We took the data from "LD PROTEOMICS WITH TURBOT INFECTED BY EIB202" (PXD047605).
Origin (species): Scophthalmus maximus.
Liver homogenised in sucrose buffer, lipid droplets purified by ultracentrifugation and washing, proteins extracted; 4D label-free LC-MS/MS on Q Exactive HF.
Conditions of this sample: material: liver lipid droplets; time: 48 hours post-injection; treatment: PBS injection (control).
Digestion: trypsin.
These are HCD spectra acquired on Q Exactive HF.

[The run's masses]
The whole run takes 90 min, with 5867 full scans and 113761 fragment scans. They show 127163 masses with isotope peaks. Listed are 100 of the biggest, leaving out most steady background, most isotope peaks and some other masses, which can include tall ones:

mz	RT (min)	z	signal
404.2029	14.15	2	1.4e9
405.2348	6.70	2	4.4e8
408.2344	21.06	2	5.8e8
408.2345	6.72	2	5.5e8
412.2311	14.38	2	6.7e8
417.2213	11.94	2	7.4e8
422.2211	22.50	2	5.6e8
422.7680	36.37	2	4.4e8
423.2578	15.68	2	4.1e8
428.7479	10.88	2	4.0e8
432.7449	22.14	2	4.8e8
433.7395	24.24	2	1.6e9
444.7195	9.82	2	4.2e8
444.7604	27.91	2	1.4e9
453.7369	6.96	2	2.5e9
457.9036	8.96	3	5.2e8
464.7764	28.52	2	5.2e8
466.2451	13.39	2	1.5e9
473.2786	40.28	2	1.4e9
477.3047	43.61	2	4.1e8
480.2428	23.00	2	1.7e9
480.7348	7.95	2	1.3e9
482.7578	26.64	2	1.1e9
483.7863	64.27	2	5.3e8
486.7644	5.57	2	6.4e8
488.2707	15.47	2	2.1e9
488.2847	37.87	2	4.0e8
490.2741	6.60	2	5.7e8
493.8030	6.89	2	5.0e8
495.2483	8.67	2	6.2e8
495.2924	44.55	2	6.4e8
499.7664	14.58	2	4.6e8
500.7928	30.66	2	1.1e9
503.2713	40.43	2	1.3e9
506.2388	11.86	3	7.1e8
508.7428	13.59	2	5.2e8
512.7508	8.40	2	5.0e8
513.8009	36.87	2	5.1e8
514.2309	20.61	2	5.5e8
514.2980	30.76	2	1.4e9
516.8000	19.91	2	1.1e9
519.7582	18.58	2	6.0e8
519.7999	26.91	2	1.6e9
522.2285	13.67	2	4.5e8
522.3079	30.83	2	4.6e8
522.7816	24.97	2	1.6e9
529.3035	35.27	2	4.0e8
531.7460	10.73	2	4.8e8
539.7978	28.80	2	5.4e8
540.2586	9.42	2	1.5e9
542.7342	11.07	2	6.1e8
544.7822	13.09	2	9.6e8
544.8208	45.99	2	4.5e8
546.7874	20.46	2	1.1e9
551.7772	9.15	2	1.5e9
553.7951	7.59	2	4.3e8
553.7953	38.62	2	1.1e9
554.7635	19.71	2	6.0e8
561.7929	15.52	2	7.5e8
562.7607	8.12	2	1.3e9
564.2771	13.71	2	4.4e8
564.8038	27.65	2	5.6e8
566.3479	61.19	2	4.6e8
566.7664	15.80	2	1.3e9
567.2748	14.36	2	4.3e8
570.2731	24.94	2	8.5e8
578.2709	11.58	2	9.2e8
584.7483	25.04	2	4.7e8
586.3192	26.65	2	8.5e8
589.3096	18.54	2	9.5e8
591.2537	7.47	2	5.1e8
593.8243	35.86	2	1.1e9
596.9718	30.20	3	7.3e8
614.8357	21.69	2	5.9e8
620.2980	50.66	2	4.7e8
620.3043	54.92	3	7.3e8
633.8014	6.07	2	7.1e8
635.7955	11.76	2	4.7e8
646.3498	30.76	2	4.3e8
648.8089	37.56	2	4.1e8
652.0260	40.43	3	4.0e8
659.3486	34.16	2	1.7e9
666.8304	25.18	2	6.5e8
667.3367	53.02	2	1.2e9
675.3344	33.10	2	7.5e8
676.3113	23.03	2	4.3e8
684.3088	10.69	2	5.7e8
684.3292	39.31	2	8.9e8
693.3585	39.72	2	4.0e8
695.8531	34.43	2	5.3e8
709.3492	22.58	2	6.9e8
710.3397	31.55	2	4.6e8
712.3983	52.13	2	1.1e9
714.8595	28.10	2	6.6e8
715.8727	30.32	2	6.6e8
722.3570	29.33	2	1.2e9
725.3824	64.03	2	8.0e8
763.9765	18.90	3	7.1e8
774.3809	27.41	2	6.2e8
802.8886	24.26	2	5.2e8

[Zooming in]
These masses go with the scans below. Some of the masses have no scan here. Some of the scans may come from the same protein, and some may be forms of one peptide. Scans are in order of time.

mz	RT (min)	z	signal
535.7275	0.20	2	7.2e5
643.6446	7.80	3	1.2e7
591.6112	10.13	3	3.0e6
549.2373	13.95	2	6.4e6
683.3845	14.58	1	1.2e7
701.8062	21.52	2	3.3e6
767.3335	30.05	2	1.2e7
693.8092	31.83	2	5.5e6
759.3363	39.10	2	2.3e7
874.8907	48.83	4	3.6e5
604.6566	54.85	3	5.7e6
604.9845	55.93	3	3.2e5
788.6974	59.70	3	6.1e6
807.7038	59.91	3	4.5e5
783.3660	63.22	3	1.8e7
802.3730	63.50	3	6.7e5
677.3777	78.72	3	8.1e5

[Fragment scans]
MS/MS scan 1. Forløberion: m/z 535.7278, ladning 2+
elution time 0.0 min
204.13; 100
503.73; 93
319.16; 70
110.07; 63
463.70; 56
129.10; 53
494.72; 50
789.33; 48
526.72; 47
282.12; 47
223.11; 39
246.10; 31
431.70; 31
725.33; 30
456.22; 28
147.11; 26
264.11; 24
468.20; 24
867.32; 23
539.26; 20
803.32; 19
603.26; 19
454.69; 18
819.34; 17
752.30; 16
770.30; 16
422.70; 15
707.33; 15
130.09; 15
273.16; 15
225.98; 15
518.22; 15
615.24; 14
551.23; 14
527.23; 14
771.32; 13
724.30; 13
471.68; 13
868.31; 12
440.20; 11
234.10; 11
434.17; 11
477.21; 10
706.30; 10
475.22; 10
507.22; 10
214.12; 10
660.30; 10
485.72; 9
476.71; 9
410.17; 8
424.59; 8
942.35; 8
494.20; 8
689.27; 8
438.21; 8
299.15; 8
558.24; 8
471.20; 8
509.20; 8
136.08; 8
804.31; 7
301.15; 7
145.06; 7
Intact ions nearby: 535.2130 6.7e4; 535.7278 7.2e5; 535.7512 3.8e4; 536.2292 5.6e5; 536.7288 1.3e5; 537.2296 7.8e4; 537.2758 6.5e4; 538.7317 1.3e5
Top hit: GSHWM[+15.9949]HN[+0.9840]GK, 0.99
From: Basigin (BSG, A0A8D3AK13)
Identified fragments: 110.07 = imm. H, 129.10 = y1-H2O, 130.09 = y1-NH3, 145.06 = b2, 147.11 = y1, 204.13 = y2, 264.11 = b3-H2O, 282.12 = b3, 319.16 = y3, 431.70 = y7-CH4SO++, 434.17 = b7++, 438.21 = y4-H2O, 440.20 = a4, 456.22 = y4, 463.70 = y7++, 468.20 = b4, 475.22 = y8-CH4SO++, 503.73 = parent-CH4SO++, 507.22 = y8++, 526.72 = parent-H2O++, 539.26 = y5-CH4SO, 551.23 = b5-CH4SO, 603.26 = y5, 615.24 = b5, 724.30 = a6, 752.30 = b6, 789.33 = y6, 803.32 = b7-CH4SO, 867.32 = b7

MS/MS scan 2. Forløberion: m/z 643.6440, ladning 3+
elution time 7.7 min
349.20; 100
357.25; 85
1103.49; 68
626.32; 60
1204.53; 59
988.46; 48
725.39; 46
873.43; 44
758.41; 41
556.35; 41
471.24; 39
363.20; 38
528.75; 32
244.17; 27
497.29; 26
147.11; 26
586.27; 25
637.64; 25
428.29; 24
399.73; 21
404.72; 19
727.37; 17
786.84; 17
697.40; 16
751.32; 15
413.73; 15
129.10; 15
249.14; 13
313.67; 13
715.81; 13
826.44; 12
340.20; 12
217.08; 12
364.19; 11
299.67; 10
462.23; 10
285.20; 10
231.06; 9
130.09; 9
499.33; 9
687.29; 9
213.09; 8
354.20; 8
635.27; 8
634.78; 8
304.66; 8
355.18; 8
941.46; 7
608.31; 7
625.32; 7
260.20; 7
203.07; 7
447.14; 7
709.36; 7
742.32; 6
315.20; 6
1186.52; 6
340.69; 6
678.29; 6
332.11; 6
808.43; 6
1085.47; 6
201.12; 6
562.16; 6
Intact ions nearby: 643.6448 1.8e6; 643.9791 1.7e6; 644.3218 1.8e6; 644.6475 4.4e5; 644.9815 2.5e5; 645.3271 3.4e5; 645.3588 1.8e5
Top hit: RKPDEVTDDDDSGAAPLK, 0.99
From: Basigin (BSG, A0A8D3AK13)
Identified fragments: 129.10 = y1-H2O, 130.09 = y1-NH3, 147.11 = y1, 201.12 = int. VT, 203.07 = int. DS, 213.09 = int. PD, 217.08 = int. TD, 231.06 = int. DD, 249.14 = b4++, 260.20 = y2, 285.20 = b2, 304.66 = b5-H2O++, 313.67 = b5++, 332.11 = int. TDD, 354.20 = b6-H2O++, 357.25 = y3, 363.20 = b6++, 404.72 = b7-H2O++, 413.73 = b7++, 428.29 = y4, 447.14 = int. TDDD, 462.23 = b8-H2O++, 471.24 = b8++, 497.29 = b4, 499.33 = y5, 528.75 = b9++, 556.35 = y6, 586.27 = b10++, 626.32 = b5, 634.78 = b11-H2O++, 635.27 = b11-NH3++, 637.64 = parent-H2O+++, 678.29 = b12-H2O++, 687.29 = b12++, 697.40 = a6, 715.81 = b13++, 725.39 = b6, 742.32 = b14-H2O++, 751.32 = b14++, 758.41 = y8, 786.84 = b15++, 808.43 = b7-H2O, 826.44 = b7, 873.43 = y9, 941.46 = b8, 988.46 = y10, 1085.47 = y11-H2O, 1103.49 = y11, 1186.52 = y12-H2O, 1204.53 = y12

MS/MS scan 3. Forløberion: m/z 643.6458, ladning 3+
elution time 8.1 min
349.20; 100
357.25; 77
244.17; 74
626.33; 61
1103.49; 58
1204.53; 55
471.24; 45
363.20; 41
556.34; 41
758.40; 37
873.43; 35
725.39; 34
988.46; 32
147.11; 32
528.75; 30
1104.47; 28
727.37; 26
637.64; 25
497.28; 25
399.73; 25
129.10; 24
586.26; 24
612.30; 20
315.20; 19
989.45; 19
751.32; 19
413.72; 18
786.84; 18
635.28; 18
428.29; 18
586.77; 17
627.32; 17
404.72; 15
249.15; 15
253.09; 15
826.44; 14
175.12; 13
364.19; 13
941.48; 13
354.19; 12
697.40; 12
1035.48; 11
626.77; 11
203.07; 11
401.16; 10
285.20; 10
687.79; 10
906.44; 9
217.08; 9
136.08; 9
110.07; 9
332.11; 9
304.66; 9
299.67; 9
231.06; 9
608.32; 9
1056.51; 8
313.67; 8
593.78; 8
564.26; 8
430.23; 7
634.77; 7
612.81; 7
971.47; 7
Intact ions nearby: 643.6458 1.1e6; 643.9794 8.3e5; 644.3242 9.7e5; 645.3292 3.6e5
Same precursor as scan 2 and at about the same time. Recurring here: that scan's y3, y4, y6, y8, y9, y10, y11 and y12.
Top hit: RKPDEVTDDDDSGAAPLK, 0.99
From: Basigin (BSG, A0A8D3AK13)
Identified fragments: 129.10 = y1-H2O, 147.11 = y1, 203.07 = int. DS, 217.08 = int. TD, 231.06 = int. DD, 249.15 = b4++, 285.20 = b2, 304.66 = b5-H2O++, 313.67 = b5++, 332.11 = int. TDD, 354.19 = b6-H2O++, 357.25 = y3, 363.20 = b6++, 404.72 = b7-H2O++, 413.72 = b7++, 428.29 = y4, 471.24 = b8++, 497.28 = b4, 528.75 = b9++, 556.34 = y6, 586.26 = b10++, 608.32 = b5-H2O, 626.33 = b5, 634.77 = b11-H2O++, 637.64 = parent-H2O+++, 697.40 = a6, 725.39 = b6, 751.32 = b14++, 758.40 = y8, 786.84 = b15++, 826.44 = b7, 873.43 = y9, 941.48 = b8, 988.46 = y10, 1103.49 = y11, 1204.53 = y12

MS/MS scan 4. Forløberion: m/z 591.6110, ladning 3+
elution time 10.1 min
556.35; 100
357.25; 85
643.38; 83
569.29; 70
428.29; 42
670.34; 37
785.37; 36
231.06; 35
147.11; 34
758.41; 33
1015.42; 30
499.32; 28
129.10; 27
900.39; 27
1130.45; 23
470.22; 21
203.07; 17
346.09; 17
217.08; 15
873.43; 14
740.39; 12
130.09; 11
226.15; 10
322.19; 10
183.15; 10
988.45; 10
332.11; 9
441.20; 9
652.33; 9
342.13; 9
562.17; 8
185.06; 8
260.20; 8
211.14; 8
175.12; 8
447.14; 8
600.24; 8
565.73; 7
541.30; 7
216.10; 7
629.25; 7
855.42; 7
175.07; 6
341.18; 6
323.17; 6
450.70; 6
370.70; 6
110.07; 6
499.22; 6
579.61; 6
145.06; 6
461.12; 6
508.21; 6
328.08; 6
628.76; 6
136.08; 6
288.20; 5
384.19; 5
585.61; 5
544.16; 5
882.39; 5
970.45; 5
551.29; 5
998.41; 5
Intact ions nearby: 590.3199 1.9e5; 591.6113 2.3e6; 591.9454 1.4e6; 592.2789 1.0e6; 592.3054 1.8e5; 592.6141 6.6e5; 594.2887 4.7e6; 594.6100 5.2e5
Relative to scan 2, this peptide measures about 156.10 Da lighter. Recurring here: that scan's y2, y3, y4, y5, y6, y8, y9 and y10. Moved by the same mass: scan 2's b4 to 341.18 (b3 here), b5 to 470.22 (b4 here), b6 to 569.29 (b5 here), b7 to 670.34 (b6 here), b8 to 785.37 (b7 here).
Top hit: KPDEVTDDDDSGAAPLK, 0.99
From: Basigin (BSG, A0A8D3AK13)
Identified fragments: 129.10 = y1-H2O, 130.09 = y1-NH3, 145.06 = int. SG, 147.11 = y1, 175.07 = int. DS-CO, 183.15 = int. PL-CO, 185.06 = int. DS-H2O, 203.07 = int. DS, 211.14 = int. PL, 216.10 = int. SGA, 217.08 = int. TD, 226.15 = b2, 231.06 = int. DD, 260.20 = y2, 322.19 = y7++, 323.17 = b3-H2O, 332.11 = int. TDD, 341.18 = b3, 342.13 = int. PDE, 346.09 = int. DDD, 357.25 = y3, 370.70 = y8-H2O++, 384.19 = b7-H2O++, 428.29 = y4, 441.20 = int. PDEV, 447.14 = int. TDDD, 450.70 = b8++, 461.12 = int. DDDD, 470.22 = b4, 499.32 = y5, 508.21 = b9++, 541.30 = a5, 551.29 = b5-H2O, 556.35 = y6, 565.73 = b10++, 569.29 = b5, 585.61 = parent-H2O+++, 600.24 = b11-H2O++, 643.38 = y7, 652.33 = b6-H2O, 670.34 = b6, 740.39 = y8-H2O, 758.41 = y8, 785.37 = b7, 855.42 = y9-H2O, 873.43 = y9, 882.39 = b8-H2O, 900.39 = b8, 970.45 = y10-H2O, 988.45 = y10, 1015.42 = b9, 1130.45 = b10

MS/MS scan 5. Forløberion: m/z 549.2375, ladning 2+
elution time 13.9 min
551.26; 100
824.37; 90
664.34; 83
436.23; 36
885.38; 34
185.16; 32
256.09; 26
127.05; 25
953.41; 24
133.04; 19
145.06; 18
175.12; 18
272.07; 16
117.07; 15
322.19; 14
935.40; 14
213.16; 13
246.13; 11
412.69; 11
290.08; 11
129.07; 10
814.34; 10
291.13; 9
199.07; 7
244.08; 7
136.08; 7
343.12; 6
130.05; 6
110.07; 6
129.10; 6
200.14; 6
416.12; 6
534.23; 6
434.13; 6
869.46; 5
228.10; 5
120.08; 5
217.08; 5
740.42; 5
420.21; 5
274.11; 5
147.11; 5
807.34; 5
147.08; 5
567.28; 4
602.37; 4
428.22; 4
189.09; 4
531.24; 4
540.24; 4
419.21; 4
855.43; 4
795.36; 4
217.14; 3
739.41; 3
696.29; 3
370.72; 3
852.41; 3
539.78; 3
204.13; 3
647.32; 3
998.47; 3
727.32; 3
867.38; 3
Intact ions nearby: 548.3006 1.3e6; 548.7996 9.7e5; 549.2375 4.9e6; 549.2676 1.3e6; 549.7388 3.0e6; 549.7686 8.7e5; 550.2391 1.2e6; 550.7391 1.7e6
Top hit: GSEC[+57.0215]IDNFR, 0.99
From: Coiled-coil-helix-coiled-coil-helix domain containing 4a (chchd4a, A0A8D3D1R6)
Identified fragments: 117.07 = a2, 120.08 = imm. F, 127.05 = b2-H2O, 133.04 = imm. C(cam), 145.06 = b2, 175.12 = y1, 189.09 = int. SE-CO, 199.07 = int. SE-H2O, 217.08 = int. SE, 256.09 = b3-H2O, 272.07 = int. EC[+57.0215]-H2O, 274.11 = b3, 290.08 = int. EC[+57.0215], 322.19 = y2, 412.69 = y6++, 416.12 = b4-H2O, 419.21 = y3-NH3, 434.13 = b4, 436.23 = y3, 534.23 = y4-NH3, 551.26 = y4, 664.34 = y5, 824.37 = y6, 935.40 = y7-H2O, 953.41 = y7

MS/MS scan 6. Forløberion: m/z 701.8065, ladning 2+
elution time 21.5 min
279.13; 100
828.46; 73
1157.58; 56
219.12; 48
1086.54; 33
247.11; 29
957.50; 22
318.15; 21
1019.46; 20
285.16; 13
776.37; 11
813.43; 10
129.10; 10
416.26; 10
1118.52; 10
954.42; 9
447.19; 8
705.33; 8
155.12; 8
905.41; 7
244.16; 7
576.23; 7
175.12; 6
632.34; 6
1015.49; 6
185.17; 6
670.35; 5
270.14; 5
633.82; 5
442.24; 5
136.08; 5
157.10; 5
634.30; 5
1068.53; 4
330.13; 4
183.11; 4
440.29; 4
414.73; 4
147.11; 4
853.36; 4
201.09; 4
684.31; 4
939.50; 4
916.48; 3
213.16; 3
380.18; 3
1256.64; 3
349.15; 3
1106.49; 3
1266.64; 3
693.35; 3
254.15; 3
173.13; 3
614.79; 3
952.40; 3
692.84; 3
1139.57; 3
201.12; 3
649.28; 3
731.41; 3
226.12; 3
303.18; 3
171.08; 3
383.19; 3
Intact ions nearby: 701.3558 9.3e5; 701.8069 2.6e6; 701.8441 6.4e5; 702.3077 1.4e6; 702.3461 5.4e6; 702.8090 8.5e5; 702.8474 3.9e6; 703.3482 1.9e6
Top hit: LVDSSM[+15.9949]STDATPY, 0.60
From: Basigin (BSG, A0A8D3AK13), if the peptide is right
Identified fragments: 136.08 = imm. Y, 185.17 = a2, 213.16 = b2, 279.13 = y2, 380.18 = y3, 649.28 = b6, 952.40 = b9

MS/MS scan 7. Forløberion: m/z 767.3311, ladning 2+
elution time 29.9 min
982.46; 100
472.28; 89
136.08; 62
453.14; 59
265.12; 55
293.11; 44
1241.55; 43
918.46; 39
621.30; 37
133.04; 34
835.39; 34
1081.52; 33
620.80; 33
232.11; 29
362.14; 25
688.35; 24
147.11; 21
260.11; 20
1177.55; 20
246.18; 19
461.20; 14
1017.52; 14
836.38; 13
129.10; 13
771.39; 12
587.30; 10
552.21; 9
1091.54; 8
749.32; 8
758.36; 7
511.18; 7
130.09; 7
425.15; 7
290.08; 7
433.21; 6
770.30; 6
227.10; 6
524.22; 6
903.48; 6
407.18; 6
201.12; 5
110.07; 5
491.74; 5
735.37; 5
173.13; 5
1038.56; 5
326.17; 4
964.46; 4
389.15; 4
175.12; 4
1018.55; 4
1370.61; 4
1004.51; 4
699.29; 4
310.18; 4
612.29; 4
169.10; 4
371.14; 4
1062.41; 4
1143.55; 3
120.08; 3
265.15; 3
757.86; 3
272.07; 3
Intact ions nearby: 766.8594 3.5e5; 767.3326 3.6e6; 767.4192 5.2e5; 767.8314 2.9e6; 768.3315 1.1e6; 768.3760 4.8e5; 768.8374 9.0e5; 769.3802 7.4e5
Top hit: YEC[+57.0215]VFM[+15.9949]TDPEVK, 0.99
From: Basigin (BSG, A0A8D3AK13)
Identified fragments: 120.08 = imm. F, 129.10 = y1-H2O, 130.09 = y1-NH3, 133.04 = imm. C(cam), 136.08 = imm. Y, 147.11 = y1, 227.10 = int. PE, 232.11 = int. C[+57.0215]V-CO, 246.18 = y2, 260.11 = int. C[+57.0215]V, 265.12 = a2, 293.11 = b2, 326.17 = int. PEV, 407.18 = int. C[+57.0215]VF, 425.15 = a3, 453.14 = b3, 472.28 = y4, 511.18 = int. FM[+15.9949]TD, 552.21 = b4, 587.30 = y5, 688.35 = y6, 835.39 = y7, 918.46 = y8-CH4SO, 982.46 = y8, 1017.52 = y9-CH4SO, 1081.52 = y9, 1177.55 = y10-CH4SO, 1241.55 = y10

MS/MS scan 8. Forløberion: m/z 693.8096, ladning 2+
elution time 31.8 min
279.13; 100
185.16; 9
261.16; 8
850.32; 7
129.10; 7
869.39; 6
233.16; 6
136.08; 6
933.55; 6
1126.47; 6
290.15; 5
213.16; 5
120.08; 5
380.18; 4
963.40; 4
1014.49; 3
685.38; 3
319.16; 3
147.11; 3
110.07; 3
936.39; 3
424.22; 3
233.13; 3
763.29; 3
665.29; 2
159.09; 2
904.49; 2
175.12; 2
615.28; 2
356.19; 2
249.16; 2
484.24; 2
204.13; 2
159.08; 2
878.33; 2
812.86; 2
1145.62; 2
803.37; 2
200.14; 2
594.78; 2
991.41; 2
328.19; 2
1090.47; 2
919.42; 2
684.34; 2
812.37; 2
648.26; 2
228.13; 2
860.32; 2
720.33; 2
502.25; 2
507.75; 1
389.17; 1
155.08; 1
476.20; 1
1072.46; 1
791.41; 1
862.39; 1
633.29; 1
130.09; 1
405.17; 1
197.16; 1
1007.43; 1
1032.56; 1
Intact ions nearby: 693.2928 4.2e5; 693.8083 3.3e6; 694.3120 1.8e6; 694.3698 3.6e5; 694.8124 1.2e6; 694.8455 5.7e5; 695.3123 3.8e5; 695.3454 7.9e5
Top hit: LVDSSMSTDATPY, 0.99
From: Basigin (BSG, A0A8D3AK13)
Identified fragments: 136.08 = imm. Y, 185.16 = a2, 213.16 = b2, 279.13 = y2, 328.19 = b3, 380.18 = y3, 484.24 = b5-H2O, 502.25 = b5, 615.28 = b6-H2O, 633.29 = b6, 720.33 = b7, 803.37 = b8-H2O, 936.39 = b9, 1007.43 = b10, 1090.47 = b11-H2O

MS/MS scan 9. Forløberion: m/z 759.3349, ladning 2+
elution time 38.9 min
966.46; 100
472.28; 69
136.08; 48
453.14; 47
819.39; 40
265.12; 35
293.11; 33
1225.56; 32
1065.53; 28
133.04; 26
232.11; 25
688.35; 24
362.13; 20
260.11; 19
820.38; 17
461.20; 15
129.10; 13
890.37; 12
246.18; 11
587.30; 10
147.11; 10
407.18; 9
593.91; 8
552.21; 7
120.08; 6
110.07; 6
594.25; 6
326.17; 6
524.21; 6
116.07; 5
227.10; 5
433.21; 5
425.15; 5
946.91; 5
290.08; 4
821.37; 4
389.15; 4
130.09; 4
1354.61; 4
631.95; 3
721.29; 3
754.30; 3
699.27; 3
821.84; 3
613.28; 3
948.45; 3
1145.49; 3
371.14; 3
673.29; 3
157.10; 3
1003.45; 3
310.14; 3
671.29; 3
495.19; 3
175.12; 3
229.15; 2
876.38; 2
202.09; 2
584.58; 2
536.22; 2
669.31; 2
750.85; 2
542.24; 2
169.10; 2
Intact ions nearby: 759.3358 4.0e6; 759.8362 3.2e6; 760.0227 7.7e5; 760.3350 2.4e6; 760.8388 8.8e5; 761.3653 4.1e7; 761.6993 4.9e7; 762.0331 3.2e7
Relative to scan 7, the neutral mass is about 15.99 Da lighter. Recurring here: scan 7's b2, b3, b4, y1, y2, y4, y5 and y6. Shifted by that mass: that scan's y7 to 819.39, y8 to 966.46, y9 to 1065.53, y10 to 1225.56.
Top hit: YEC[+57.0215]VFMTDPEVK, 0.99
From: Basigin (BSG, A0A8D3AK13)
Identified fragments: 120.08 = imm. F, 129.10 = y1-H2O, 130.09 = y1-NH3, 133.04 = imm. C(cam), 136.08 = imm. Y, 147.11 = y1, 227.10 = int. PE, 229.15 = y2-NH3, 232.11 = int. C[+57.0215]V-CO, 246.18 = y2, 260.11 = int. C[+57.0215]V, 265.12 = a2, 290.08 = int. EC[+57.0215], 293.11 = b2, 326.17 = int. PEV, 371.14 = int. EC[+57.0215]V-H2O, 389.15 = int. EC[+57.0215]V, 407.18 = int. C[+57.0215]VF, 425.15 = a3, 453.14 = b3, 472.28 = y4, 495.19 = int. FMTD, 536.22 = int. EC[+57.0215]VF, 552.21 = b4, 587.30 = y5, 613.28 = y10++, 688.35 = y6, 819.39 = y7, 948.45 = y8-H2O, 966.46 = y8, 1065.53 = y9, 1225.56 = y10, 1354.61 = y11

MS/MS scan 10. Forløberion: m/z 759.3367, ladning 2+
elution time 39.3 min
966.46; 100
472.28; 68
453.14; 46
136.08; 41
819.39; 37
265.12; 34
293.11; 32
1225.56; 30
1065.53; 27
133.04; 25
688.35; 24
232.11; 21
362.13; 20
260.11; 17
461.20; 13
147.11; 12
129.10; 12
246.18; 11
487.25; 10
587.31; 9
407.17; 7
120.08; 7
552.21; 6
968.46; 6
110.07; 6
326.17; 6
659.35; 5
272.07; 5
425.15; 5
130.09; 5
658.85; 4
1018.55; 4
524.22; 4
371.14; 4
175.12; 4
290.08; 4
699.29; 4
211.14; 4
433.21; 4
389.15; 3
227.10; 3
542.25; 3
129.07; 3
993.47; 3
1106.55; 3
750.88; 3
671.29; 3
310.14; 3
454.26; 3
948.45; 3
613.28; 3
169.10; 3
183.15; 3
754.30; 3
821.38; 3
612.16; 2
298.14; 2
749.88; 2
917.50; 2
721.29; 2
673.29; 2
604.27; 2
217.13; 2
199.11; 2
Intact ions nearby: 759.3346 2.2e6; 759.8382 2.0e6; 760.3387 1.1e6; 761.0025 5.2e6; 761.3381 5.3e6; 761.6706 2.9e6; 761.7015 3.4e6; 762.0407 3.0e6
Same precursor as scan 9 and at about the same time. The peaks in common include scan 9's y4, y5, y6, y7, y8, y9, y10 and y10++.
Top hit: YEC[+57.0215]VFMTDPEVK, 0.99
From: Basigin (BSG, A0A8D3AK13)
Identified fragments: 120.08 = imm. F, 129.10 = y1-H2O, 130.09 = y1-NH3, 133.04 = imm. C(cam), 136.08 = imm. Y, 147.11 = y1, 199.11 = int. PE-CO, 227.10 = int. PE, 232.11 = int. C[+57.0215]V-CO, 246.18 = y2, 260.11 = int. C[+57.0215]V, 265.12 = a2, 272.07 = int. EC[+57.0215]-H2O, 290.08 = int. EC[+57.0215], 293.11 = b2, 326.17 = int. PEV, 371.14 = int. EC[+57.0215]V-H2O, 389.15 = int. EC[+57.0215]V, 407.17 = int. C[+57.0215]VF, 425.15 = a3, 453.14 = b3, 454.26 = y4-H2O, 472.28 = y4, 524.22 = a4, 552.21 = b4, 587.31 = y5, 613.28 = y10++, 688.35 = y6, 819.39 = y7, 948.45 = y8-H2O, 966.46 = y8, 1065.53 = y9, 1225.56 = y10

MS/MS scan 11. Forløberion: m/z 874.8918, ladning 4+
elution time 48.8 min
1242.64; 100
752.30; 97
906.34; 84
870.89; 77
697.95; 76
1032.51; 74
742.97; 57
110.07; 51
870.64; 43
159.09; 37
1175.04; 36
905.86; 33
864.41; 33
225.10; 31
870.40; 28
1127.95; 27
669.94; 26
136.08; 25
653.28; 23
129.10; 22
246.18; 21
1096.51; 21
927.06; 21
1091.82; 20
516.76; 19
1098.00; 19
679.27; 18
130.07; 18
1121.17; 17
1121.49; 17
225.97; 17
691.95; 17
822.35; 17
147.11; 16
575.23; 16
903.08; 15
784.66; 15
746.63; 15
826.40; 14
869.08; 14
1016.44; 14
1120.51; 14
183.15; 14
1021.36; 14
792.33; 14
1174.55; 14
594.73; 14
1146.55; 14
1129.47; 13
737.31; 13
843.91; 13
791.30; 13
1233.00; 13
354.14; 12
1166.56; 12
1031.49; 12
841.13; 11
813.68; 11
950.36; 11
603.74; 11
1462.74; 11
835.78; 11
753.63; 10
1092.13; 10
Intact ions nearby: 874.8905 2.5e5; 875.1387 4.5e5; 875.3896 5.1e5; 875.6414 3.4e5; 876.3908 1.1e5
Top hit: HSEHGNEN[+0.9840]DKGVMVC[+57.0215]DSHGYPLPTDWTWVK, 0.85; alternatively HSEHGN[+0.9840]ENDKGVMVC[+57.0215]DSHGYPLPTDWTWVK, 0.10
The site of the modification is ambiguous.
From: Basigin (BSG, A0A8D3AK13)
Identified fragments (top candidate): 110.07 = imm. H, 129.10 = y1-H2O, 136.08 = imm. Y, 147.11 = y1, 159.09 = imm. W, 225.10 = b2, 246.18 = y2, 354.14 = b3, 516.76 = y8++, 575.23 = b10++, 594.73 = b11-H2O++, 603.74 = b11++, 653.28 = b12++, 697.95 = b19+++, 752.30 = b20+++, 784.66 = b21+++, 791.30 = b7, 822.35 = b22+++, 843.91 = y14++, 864.41 = y22+++, 870.40 = parent-H2O++++, 870.64 = parent-NH3++++, 870.89 = parent-NH3++++ isotope, 905.86 = b16++, 906.34 = b8, 1021.36 = b9, 1032.51 = y8, 1096.51 = y18++, 1120.51 = y29+++, 1127.95 = b20++, 1174.55 = y20++, 1175.04 = y20++ isotope, 1233.00 = b22++, 1242.64 = y10, 1462.74 = y12

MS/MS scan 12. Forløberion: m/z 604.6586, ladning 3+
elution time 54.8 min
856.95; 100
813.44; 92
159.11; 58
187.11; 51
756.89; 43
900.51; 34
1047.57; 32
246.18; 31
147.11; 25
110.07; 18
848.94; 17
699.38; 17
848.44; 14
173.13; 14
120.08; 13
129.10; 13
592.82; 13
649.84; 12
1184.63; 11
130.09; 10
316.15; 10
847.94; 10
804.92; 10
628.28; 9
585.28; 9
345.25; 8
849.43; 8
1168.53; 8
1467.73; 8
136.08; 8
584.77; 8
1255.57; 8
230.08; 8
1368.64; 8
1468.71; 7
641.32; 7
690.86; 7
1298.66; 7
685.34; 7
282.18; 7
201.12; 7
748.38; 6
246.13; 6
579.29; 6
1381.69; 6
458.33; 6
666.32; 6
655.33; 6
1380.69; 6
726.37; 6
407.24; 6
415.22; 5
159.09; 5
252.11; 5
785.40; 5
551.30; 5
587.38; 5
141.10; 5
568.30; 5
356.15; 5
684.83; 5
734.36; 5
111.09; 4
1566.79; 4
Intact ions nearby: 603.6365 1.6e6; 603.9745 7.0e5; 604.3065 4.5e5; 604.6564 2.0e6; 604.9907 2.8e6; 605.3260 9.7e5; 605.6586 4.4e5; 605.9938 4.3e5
Top hit: VSLDVNHFSPEELVVK, 0.99
From: Heat shock protein beta-1 (hspb1, A0A2U9B926)
Identified fragments: 110.07 = imm. H, 120.08 = imm. F, 129.10 = y1-H2O, 130.09 = y1-NH3, 147.11 = y1, 159.11 = a2, 173.13 = y3++, 187.11 = b2, 201.12 = int. SL, 246.18 = y2, 252.11 = int. NH, 282.18 = b3-H2O, 316.15 = int. SLD, 345.25 = y3, 356.15 = int. PEE, 407.24 = y7++, 415.22 = b4, 458.33 = y4, 568.30 = int. PEELV, 587.38 = y5, 592.82 = y10++, 641.32 = y11-NH3++, 649.84 = y11++, 690.86 = y12-NH3++, 699.38 = y12++, 734.36 = b13++, 748.38 = y13-NH3++, 756.89 = y13++, 804.92 = y14-NH3++, 813.44 = y14++, 847.94 = y15-H2O++, 848.44 = y15-NH3++, 848.94 = y15-NH3++ isotope, 856.95 = y15++, 900.51 = y8, 1047.57 = y9, 1184.63 = y10, 1298.66 = y11, 1467.73 = b13, 1566.79 = b14

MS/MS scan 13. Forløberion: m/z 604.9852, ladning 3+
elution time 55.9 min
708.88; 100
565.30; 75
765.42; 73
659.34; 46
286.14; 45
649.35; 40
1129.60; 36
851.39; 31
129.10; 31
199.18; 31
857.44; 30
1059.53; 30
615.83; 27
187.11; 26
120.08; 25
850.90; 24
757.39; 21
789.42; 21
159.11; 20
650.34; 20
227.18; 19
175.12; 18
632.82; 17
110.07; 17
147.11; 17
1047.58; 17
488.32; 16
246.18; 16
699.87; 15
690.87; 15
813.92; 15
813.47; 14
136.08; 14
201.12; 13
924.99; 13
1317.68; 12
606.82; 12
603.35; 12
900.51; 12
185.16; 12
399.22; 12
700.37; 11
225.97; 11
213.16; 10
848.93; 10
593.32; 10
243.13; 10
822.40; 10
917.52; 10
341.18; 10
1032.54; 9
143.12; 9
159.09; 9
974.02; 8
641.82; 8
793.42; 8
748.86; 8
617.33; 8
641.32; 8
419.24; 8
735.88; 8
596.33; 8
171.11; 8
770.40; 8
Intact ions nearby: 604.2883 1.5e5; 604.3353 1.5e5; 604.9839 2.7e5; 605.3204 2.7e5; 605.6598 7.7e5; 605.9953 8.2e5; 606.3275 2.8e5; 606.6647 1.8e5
Compared with scan 12, the neutral mass is about 0.98 Da heavier. The peaks in common include scan 12's b2, y1, y2, y8 and y9. Moved by the same mass, divided by the ion's charge: that scan's y11++ to 650.34, y12++ to 699.87, y13++ to 757.39, y14++ to 813.92, y15++ to 857.44.
Top hit: VSLDVN[+0.9840]HFSPEELVVK, 0.90
From: Heat shock protein beta-1 (hspb1, A0A2U9B926)
Identified fragments: 110.07 = imm. H, 120.08 = imm. F, 129.10 = y1-H2O, 147.11 = y1, 159.11 = a2, 187.11 = b2, 246.18 = y2, 641.32 = y11-H2O++, 641.82 = y11-NH3++, 650.34 = y11++, 690.87 = y12-H2O++, 699.87 = y12++, 748.86 = y13-NH3++, 757.39 = y13++, 813.47 = y7, 813.92 = y14++, 848.93 = y15-NH3++, 857.44 = y15++, 900.51 = y8, 1047.58 = y9

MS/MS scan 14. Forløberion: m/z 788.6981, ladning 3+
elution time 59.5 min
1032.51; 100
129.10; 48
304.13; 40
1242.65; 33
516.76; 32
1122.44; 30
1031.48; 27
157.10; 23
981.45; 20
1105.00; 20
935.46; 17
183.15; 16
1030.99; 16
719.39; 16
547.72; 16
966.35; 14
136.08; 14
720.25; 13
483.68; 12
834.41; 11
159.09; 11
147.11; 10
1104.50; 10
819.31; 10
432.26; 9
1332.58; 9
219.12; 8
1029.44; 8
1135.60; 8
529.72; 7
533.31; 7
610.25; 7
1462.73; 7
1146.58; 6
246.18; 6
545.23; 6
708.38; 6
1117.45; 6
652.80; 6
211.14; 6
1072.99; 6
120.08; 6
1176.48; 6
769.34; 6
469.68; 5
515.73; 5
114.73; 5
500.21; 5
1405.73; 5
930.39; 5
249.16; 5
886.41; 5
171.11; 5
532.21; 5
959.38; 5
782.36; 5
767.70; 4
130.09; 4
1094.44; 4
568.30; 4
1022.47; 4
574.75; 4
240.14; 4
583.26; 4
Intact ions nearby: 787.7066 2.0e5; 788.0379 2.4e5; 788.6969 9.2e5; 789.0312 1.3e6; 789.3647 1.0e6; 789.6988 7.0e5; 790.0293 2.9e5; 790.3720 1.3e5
Against scan 11, the neutral mass is about 1132.47 Da lighter. Shared peaks include that scan's y1, y2, y8, y8++, y10 and y12.
Top hit: GVM[+15.9949]VC[+57.0215]DSHGYPLPTDWTWVK, 0.99
From: Basigin (BSG, A0A8D3AK13)
Identified fragments: 129.10 = a2, 130.09 = y1-NH3, 136.08 = imm. Y, 147.11 = y1, 157.10 = b2, 159.09 = imm. W, 183.15 = int. PL-CO, 211.14 = int. PL, 240.14 = b3-CH4SO, 246.18 = y2, 304.13 = b3, 432.26 = y3, 516.76 = y8++, 533.31 = y4, 545.23 = b5-H2O, 610.25 = b11++, 719.39 = y5, 834.41 = y6, 935.46 = y7, 959.38 = b9, 981.45 = y16++, 1022.47 = y17-NH3++, 1030.99 = y17++, 1032.51 = y8, 1094.44 = a10, 1104.50 = y18++, 1105.00 = y18++ isotope, 1122.44 = b10, 1242.65 = y10, 1332.58 = b12, 1405.73 = y11, 1462.73 = y12

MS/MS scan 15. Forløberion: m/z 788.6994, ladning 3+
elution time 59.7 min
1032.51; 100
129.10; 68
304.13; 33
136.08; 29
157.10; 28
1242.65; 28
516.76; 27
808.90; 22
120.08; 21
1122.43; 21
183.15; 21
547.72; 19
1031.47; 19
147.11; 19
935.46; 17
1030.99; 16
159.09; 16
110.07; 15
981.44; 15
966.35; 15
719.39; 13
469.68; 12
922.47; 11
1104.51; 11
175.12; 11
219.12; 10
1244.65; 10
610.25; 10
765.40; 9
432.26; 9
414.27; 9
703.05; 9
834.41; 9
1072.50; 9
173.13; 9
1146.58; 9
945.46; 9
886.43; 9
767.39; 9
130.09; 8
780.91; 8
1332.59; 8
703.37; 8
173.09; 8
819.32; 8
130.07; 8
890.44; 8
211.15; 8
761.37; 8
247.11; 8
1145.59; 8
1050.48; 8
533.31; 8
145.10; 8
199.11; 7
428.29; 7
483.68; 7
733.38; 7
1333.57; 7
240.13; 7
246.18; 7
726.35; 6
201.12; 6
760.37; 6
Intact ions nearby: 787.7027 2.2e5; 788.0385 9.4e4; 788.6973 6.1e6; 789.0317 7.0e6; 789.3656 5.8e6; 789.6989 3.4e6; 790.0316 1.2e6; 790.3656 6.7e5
Same precursor as scan 14 and at about the same time. Shared peaks include that scan's y6, y7, y8, y8++, y10, y16++, y17++ and y18++.
Top hit: GVM[+15.9949]VC[+57.0215]DSHGYPLPTDWTWVK, 0.99
From: Basigin (BSG, A0A8D3AK13)
Identified fragments: 110.07 = imm. H, 129.10 = a2, 130.09 = y1-NH3, 136.08 = imm. Y, 147.11 = y1, 157.10 = b2, 159.09 = imm. W, 183.15 = int. PL-CO, 199.11 = int. PT, 211.15 = int. PL, 219.12 = int. VM[+15.9949]-CO, 240.13 = b3-CH4SO, 246.18 = y2, 247.11 = int. VM[+15.9949], 304.13 = b3, 432.26 = y3, 516.76 = y8++, 533.31 = y4, 610.25 = b11++, 719.39 = y5, 834.41 = y6, 935.46 = y7, 981.44 = y16++, 1030.99 = y17++, 1032.51 = y8, 1072.50 = y18-CH4SO++, 1104.51 = y18++, 1122.43 = b10, 1145.59 = y9, 1242.65 = y10

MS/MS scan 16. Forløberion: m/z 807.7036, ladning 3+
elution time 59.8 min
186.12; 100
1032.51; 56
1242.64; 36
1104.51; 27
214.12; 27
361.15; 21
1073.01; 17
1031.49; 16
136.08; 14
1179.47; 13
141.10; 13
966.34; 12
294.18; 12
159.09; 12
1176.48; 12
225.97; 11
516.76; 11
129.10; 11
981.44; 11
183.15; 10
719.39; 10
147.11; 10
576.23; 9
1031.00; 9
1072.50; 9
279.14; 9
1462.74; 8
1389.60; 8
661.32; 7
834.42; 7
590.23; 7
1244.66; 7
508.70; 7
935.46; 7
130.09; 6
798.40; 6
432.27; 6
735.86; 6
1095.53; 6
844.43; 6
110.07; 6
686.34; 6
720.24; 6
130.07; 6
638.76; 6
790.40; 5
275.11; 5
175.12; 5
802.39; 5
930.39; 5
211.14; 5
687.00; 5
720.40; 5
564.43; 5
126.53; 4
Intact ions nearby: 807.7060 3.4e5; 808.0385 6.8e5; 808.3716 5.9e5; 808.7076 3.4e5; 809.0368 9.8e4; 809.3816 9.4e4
Compared with scan 15, the neutral mass is about 57.01 Da heavier. The peaks in common include that scan's y5, y6, y7, y8, y8++, y10, y16++ and y18++. Moved by the same mass, divided by the ion's charge: that scan's b3 to 361.15, b10 to 1179.47, b11++ to 638.76.
Top hit: [+57.0215]-GVM[+15.9949]VC[+57.0215]DSHGYPLPTDWTWVK, 0.60
From: Basigin (BSG, A0A8D3AK13), if the peptide is right
Identified fragments: 110.07 = imm. H, 129.10 = y1-H2O, 130.09 = y1-NH3, 136.08 = imm. Y, 147.11 = y1, 159.09 = imm. W, 183.15 = int. PL-CO, 186.12 = a2, 211.14 = int. PL, 214.12 = b2, 361.15 = b3, 432.27 = y3, 508.70 = b9++, 516.76 = y8++, 590.23 = b10++, 638.76 = b11++, 719.39 = y5, 834.42 = y6, 935.46 = y7, 981.44 = y16++, 1032.51 = y8, 1072.50 = y18-CH4SO++, 1073.01 = y18-CH4SO++ isotope, 1104.51 = y18++, 1179.47 = b10, 1242.64 = y10, 1389.60 = b12, 1462.74 = y12

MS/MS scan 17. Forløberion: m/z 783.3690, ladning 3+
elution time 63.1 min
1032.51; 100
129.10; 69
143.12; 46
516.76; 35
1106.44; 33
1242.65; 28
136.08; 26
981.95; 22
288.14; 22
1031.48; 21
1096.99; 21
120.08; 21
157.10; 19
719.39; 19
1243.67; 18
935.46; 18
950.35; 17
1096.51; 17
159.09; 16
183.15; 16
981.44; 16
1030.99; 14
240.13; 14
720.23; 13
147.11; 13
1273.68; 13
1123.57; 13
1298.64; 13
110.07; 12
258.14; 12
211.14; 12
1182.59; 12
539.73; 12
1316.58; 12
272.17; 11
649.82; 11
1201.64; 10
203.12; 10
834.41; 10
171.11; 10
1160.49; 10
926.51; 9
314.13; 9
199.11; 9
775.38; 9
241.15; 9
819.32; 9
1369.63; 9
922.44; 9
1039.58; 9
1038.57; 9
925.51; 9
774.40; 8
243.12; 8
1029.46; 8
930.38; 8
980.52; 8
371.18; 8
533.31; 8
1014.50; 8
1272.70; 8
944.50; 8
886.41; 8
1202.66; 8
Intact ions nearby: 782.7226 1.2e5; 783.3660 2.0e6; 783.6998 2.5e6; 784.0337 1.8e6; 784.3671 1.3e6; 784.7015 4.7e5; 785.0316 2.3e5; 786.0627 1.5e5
Against scan 14, this peptide measures about 15.99 Da lighter. Shared peaks include scan 14's y4, y5, y6, y7, y8, y8++, y10 and y16++. Shifted by that mass: that scan's b3 to 288.14, b10 to 1106.44, b12 to 1316.58.
Top hit: GVMVC[+57.0215]DSHGYPLPTDWTWVK, 0.99
From: Basigin (BSG, A0A8D3AK13)
Identified fragments: 110.07 = imm. H, 129.10 = a2, 136.08 = imm. Y, 147.11 = y1, 157.10 = b2, 159.09 = imm. W, 171.11 = int. PT-CO, 183.15 = int. PL-CO, 199.11 = int. PT, 211.14 = int. PL, 288.14 = b3, 314.13 = int. PTD, 516.76 = y8++, 533.31 = y4, 719.39 = y5, 834.41 = y6, 935.46 = y7, 981.44 = y16++, 1014.50 = y8-H2O, 1032.51 = y8, 1106.44 = b10, 1242.65 = y10, 1316.58 = b12

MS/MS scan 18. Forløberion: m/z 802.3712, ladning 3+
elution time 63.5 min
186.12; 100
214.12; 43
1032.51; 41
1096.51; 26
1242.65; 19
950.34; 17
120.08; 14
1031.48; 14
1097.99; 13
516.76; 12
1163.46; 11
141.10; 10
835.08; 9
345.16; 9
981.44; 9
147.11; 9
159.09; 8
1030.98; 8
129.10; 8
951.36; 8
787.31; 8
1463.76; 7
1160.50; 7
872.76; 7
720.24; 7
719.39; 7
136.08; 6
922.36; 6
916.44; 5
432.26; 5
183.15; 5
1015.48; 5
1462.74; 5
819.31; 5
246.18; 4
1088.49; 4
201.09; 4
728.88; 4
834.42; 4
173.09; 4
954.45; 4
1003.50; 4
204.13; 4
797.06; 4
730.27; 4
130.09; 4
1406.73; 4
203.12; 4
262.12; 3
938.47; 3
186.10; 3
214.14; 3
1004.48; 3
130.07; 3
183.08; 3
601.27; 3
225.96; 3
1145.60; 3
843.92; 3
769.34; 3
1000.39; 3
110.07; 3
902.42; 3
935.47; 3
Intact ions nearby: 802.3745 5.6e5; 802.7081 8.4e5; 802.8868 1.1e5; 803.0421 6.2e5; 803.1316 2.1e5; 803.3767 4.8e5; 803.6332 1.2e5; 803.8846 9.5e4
Relative to scan 17, this peptide measures about 57.01 Da heavier. Shared peaks include scan 17's y1, y5, y6, y7, y8, y8++, y10 and y16++. Moved by the same mass: that scan's b10 to 1163.46.
Top hit: [+57.0215]-GVMVC[+57.0215]DSHGYPLPTDWTWVK, 0.70
From: Basigin (BSG, A0A8D3AK13), if the peptide is right
Identified fragments: 110.07 = imm. H, 129.10 = y1-H2O, 130.09 = y1-NH3, 136.08 = imm. Y, 147.11 = y1, 159.09 = imm. W, 186.12 = a2, 214.12 = b2, 246.18 = y2, 345.16 = b3, 432.26 = y3, 516.76 = y8++, 719.39 = y5, 834.42 = y6, 843.92 = y14++, 935.47 = y7, 981.44 = y16++, 1000.39 = b9, 1015.48 = y8-NH3, 1030.98 = y17++, 1031.48 = y17++ isotope, 1032.51 = y8, 1096.51 = y18++, 1145.60 = y9, 1163.46 = b10, 1242.65 = y10, 1462.74 = y12, 1463.76 = y12 isotope

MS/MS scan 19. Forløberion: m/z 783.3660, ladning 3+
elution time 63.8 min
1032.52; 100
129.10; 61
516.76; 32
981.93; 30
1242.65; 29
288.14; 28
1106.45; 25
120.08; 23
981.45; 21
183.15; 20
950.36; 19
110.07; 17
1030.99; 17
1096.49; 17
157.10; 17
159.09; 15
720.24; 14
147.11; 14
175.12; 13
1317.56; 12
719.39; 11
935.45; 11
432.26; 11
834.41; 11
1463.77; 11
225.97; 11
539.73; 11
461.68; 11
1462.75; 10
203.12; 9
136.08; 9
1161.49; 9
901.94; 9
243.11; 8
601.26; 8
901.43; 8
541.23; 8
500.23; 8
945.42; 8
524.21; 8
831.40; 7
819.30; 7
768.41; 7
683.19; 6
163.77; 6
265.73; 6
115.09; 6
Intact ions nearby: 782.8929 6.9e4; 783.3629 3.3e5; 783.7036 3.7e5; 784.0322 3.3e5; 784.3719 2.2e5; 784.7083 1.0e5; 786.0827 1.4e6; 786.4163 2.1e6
The same precursor as scan 17. Shared peaks include that scan's y1, y5, y6, y7, y8, y8++, y10 and y16++.
Top hit: GVMVC[+57.0215]DSHGYPLPTDWTWVK, 0.99
From: Basigin (BSG, A0A8D3AK13)
Identified fragments: 110.07 = imm. H, 129.10 = a2, 136.08 = imm. Y, 147.11 = y1, 157.10 = b2, 159.09 = imm. W, 288.14 = b3, 432.26 = y3, 516.76 = y8++, 719.39 = y5, 834.41 = y6, 901.43 = y15++, 935.45 = y7, 981.45 = y16++, 1030.99 = y17++, 1032.52 = y8, 1096.49 = y18++, 1106.45 = b10, 1242.65 = y10, 1462.75 = y12

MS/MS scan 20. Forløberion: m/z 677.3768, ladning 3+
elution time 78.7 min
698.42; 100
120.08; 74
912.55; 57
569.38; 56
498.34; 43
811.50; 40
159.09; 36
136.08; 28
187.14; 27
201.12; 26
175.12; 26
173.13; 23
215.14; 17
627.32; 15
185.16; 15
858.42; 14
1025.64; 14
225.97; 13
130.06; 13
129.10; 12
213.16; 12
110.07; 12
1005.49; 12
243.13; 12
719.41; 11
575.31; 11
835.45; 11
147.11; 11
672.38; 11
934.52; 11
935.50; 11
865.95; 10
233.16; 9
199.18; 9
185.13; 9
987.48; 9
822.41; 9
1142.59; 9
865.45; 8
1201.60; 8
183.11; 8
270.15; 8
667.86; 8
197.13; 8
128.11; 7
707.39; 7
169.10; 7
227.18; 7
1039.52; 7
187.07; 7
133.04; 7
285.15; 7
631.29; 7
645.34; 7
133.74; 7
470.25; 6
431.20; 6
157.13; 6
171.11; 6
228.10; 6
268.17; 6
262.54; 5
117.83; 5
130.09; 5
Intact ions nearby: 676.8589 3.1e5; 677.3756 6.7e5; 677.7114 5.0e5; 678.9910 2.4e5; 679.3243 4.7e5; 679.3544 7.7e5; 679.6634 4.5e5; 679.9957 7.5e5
Top hit: VTSSLSPEGFLTIEAPLIR, 0.99
From: Heat shock protein beta-1 (hspb1, A0A2U9B926)
Identified fragments: 120.08 = imm. F, 173.13 = a2, 175.12 = y1, 183.11 = b2-H2O, 187.07 = int. EG, 187.14 = int. LT-CO, 197.13 = int. LT-H2O, 199.18 = int. LI-CO, 201.12 = b2, 215.14 = int. LT, 227.18 = int. LI, 243.13 = int. IE, 270.15 = b3-H2O, 431.20 = int. PEGF, 498.34 = y4, 569.38 = y5, 575.31 = b6, 698.42 = y6, 719.41 = y13-H2O++, 811.50 = y7, 858.42 = b9, 912.55 = y8, 987.48 = b10-H2O, 1005.49 = b10, 1025.64 = y9

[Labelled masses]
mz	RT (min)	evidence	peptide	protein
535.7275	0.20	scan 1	GSHWM[+15.9949]HN[+0.9840]GK	BSG
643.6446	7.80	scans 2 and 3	RKPDEVTDDDDSGAAPLK	BSG
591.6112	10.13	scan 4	KPDEVTDDDDSGAAPLK	BSG
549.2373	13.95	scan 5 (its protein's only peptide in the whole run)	GSEC[+57.0215]IDNFR	chchd4a (rests on one peptide)
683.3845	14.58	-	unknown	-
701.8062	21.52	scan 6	LVDSSM[+15.9949]STDATPY (uncertain)	BSG, if the peptide is right
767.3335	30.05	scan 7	YEC[+57.0215]VFM[+15.9949]TDPEVK	BSG
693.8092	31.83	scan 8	LVDSSMSTDATPY	BSG
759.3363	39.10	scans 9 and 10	YEC[+57.0215]VFMTDPEVK	BSG
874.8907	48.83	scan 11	HSEHGNEN[+0.9840]DKGVMVC[+57.0215]DSHGYPLPTDWTWVK (site uncertain)	BSG
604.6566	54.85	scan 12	VSLDVNHFSPEELVVK	hspb1
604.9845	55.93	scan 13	VSLDVN[+0.9840]HFSPEELVVK	hspb1
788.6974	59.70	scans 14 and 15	GVM[+15.9949]VC[+57.0215]DSHGYPLPTDWTWVK	BSG
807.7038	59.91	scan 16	[+57.0215]-GVM[+15.9949]VC[+57.0215]DSHGYPLPTDWTWVK (uncertain)	BSG, if the peptide is right
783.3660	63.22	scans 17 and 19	GVMVC[+57.0215]DSHGYPLPTDWTWVK	BSG
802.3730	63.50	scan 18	[+57.0215]-GVMVC[+57.0215]DSHGYPLPTDWTWVK (uncertain)	BSG, if the peptide is right
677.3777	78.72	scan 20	VTSSLSPEGFLTIEAPLIR	hspb1

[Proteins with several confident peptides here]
- Scans 1, 2, 3, 4, 7, 8, 9, 10, 11, 14, 15, 17 and 19: 7 peptides of Basigin (BSG, A0A8D3AK13). These scans cover residues 170-191, 207-218, 234-263 and 355-372 of its 390 residues. Scans 6, 16 and 18 may belong here too.
- Scans 12, 13 and 20: 2 peptides of Heat shock protein beta-1 (hspb1, A0A2U9B926). These scans cover residues 106-121 and 162-180 of its 203 residues.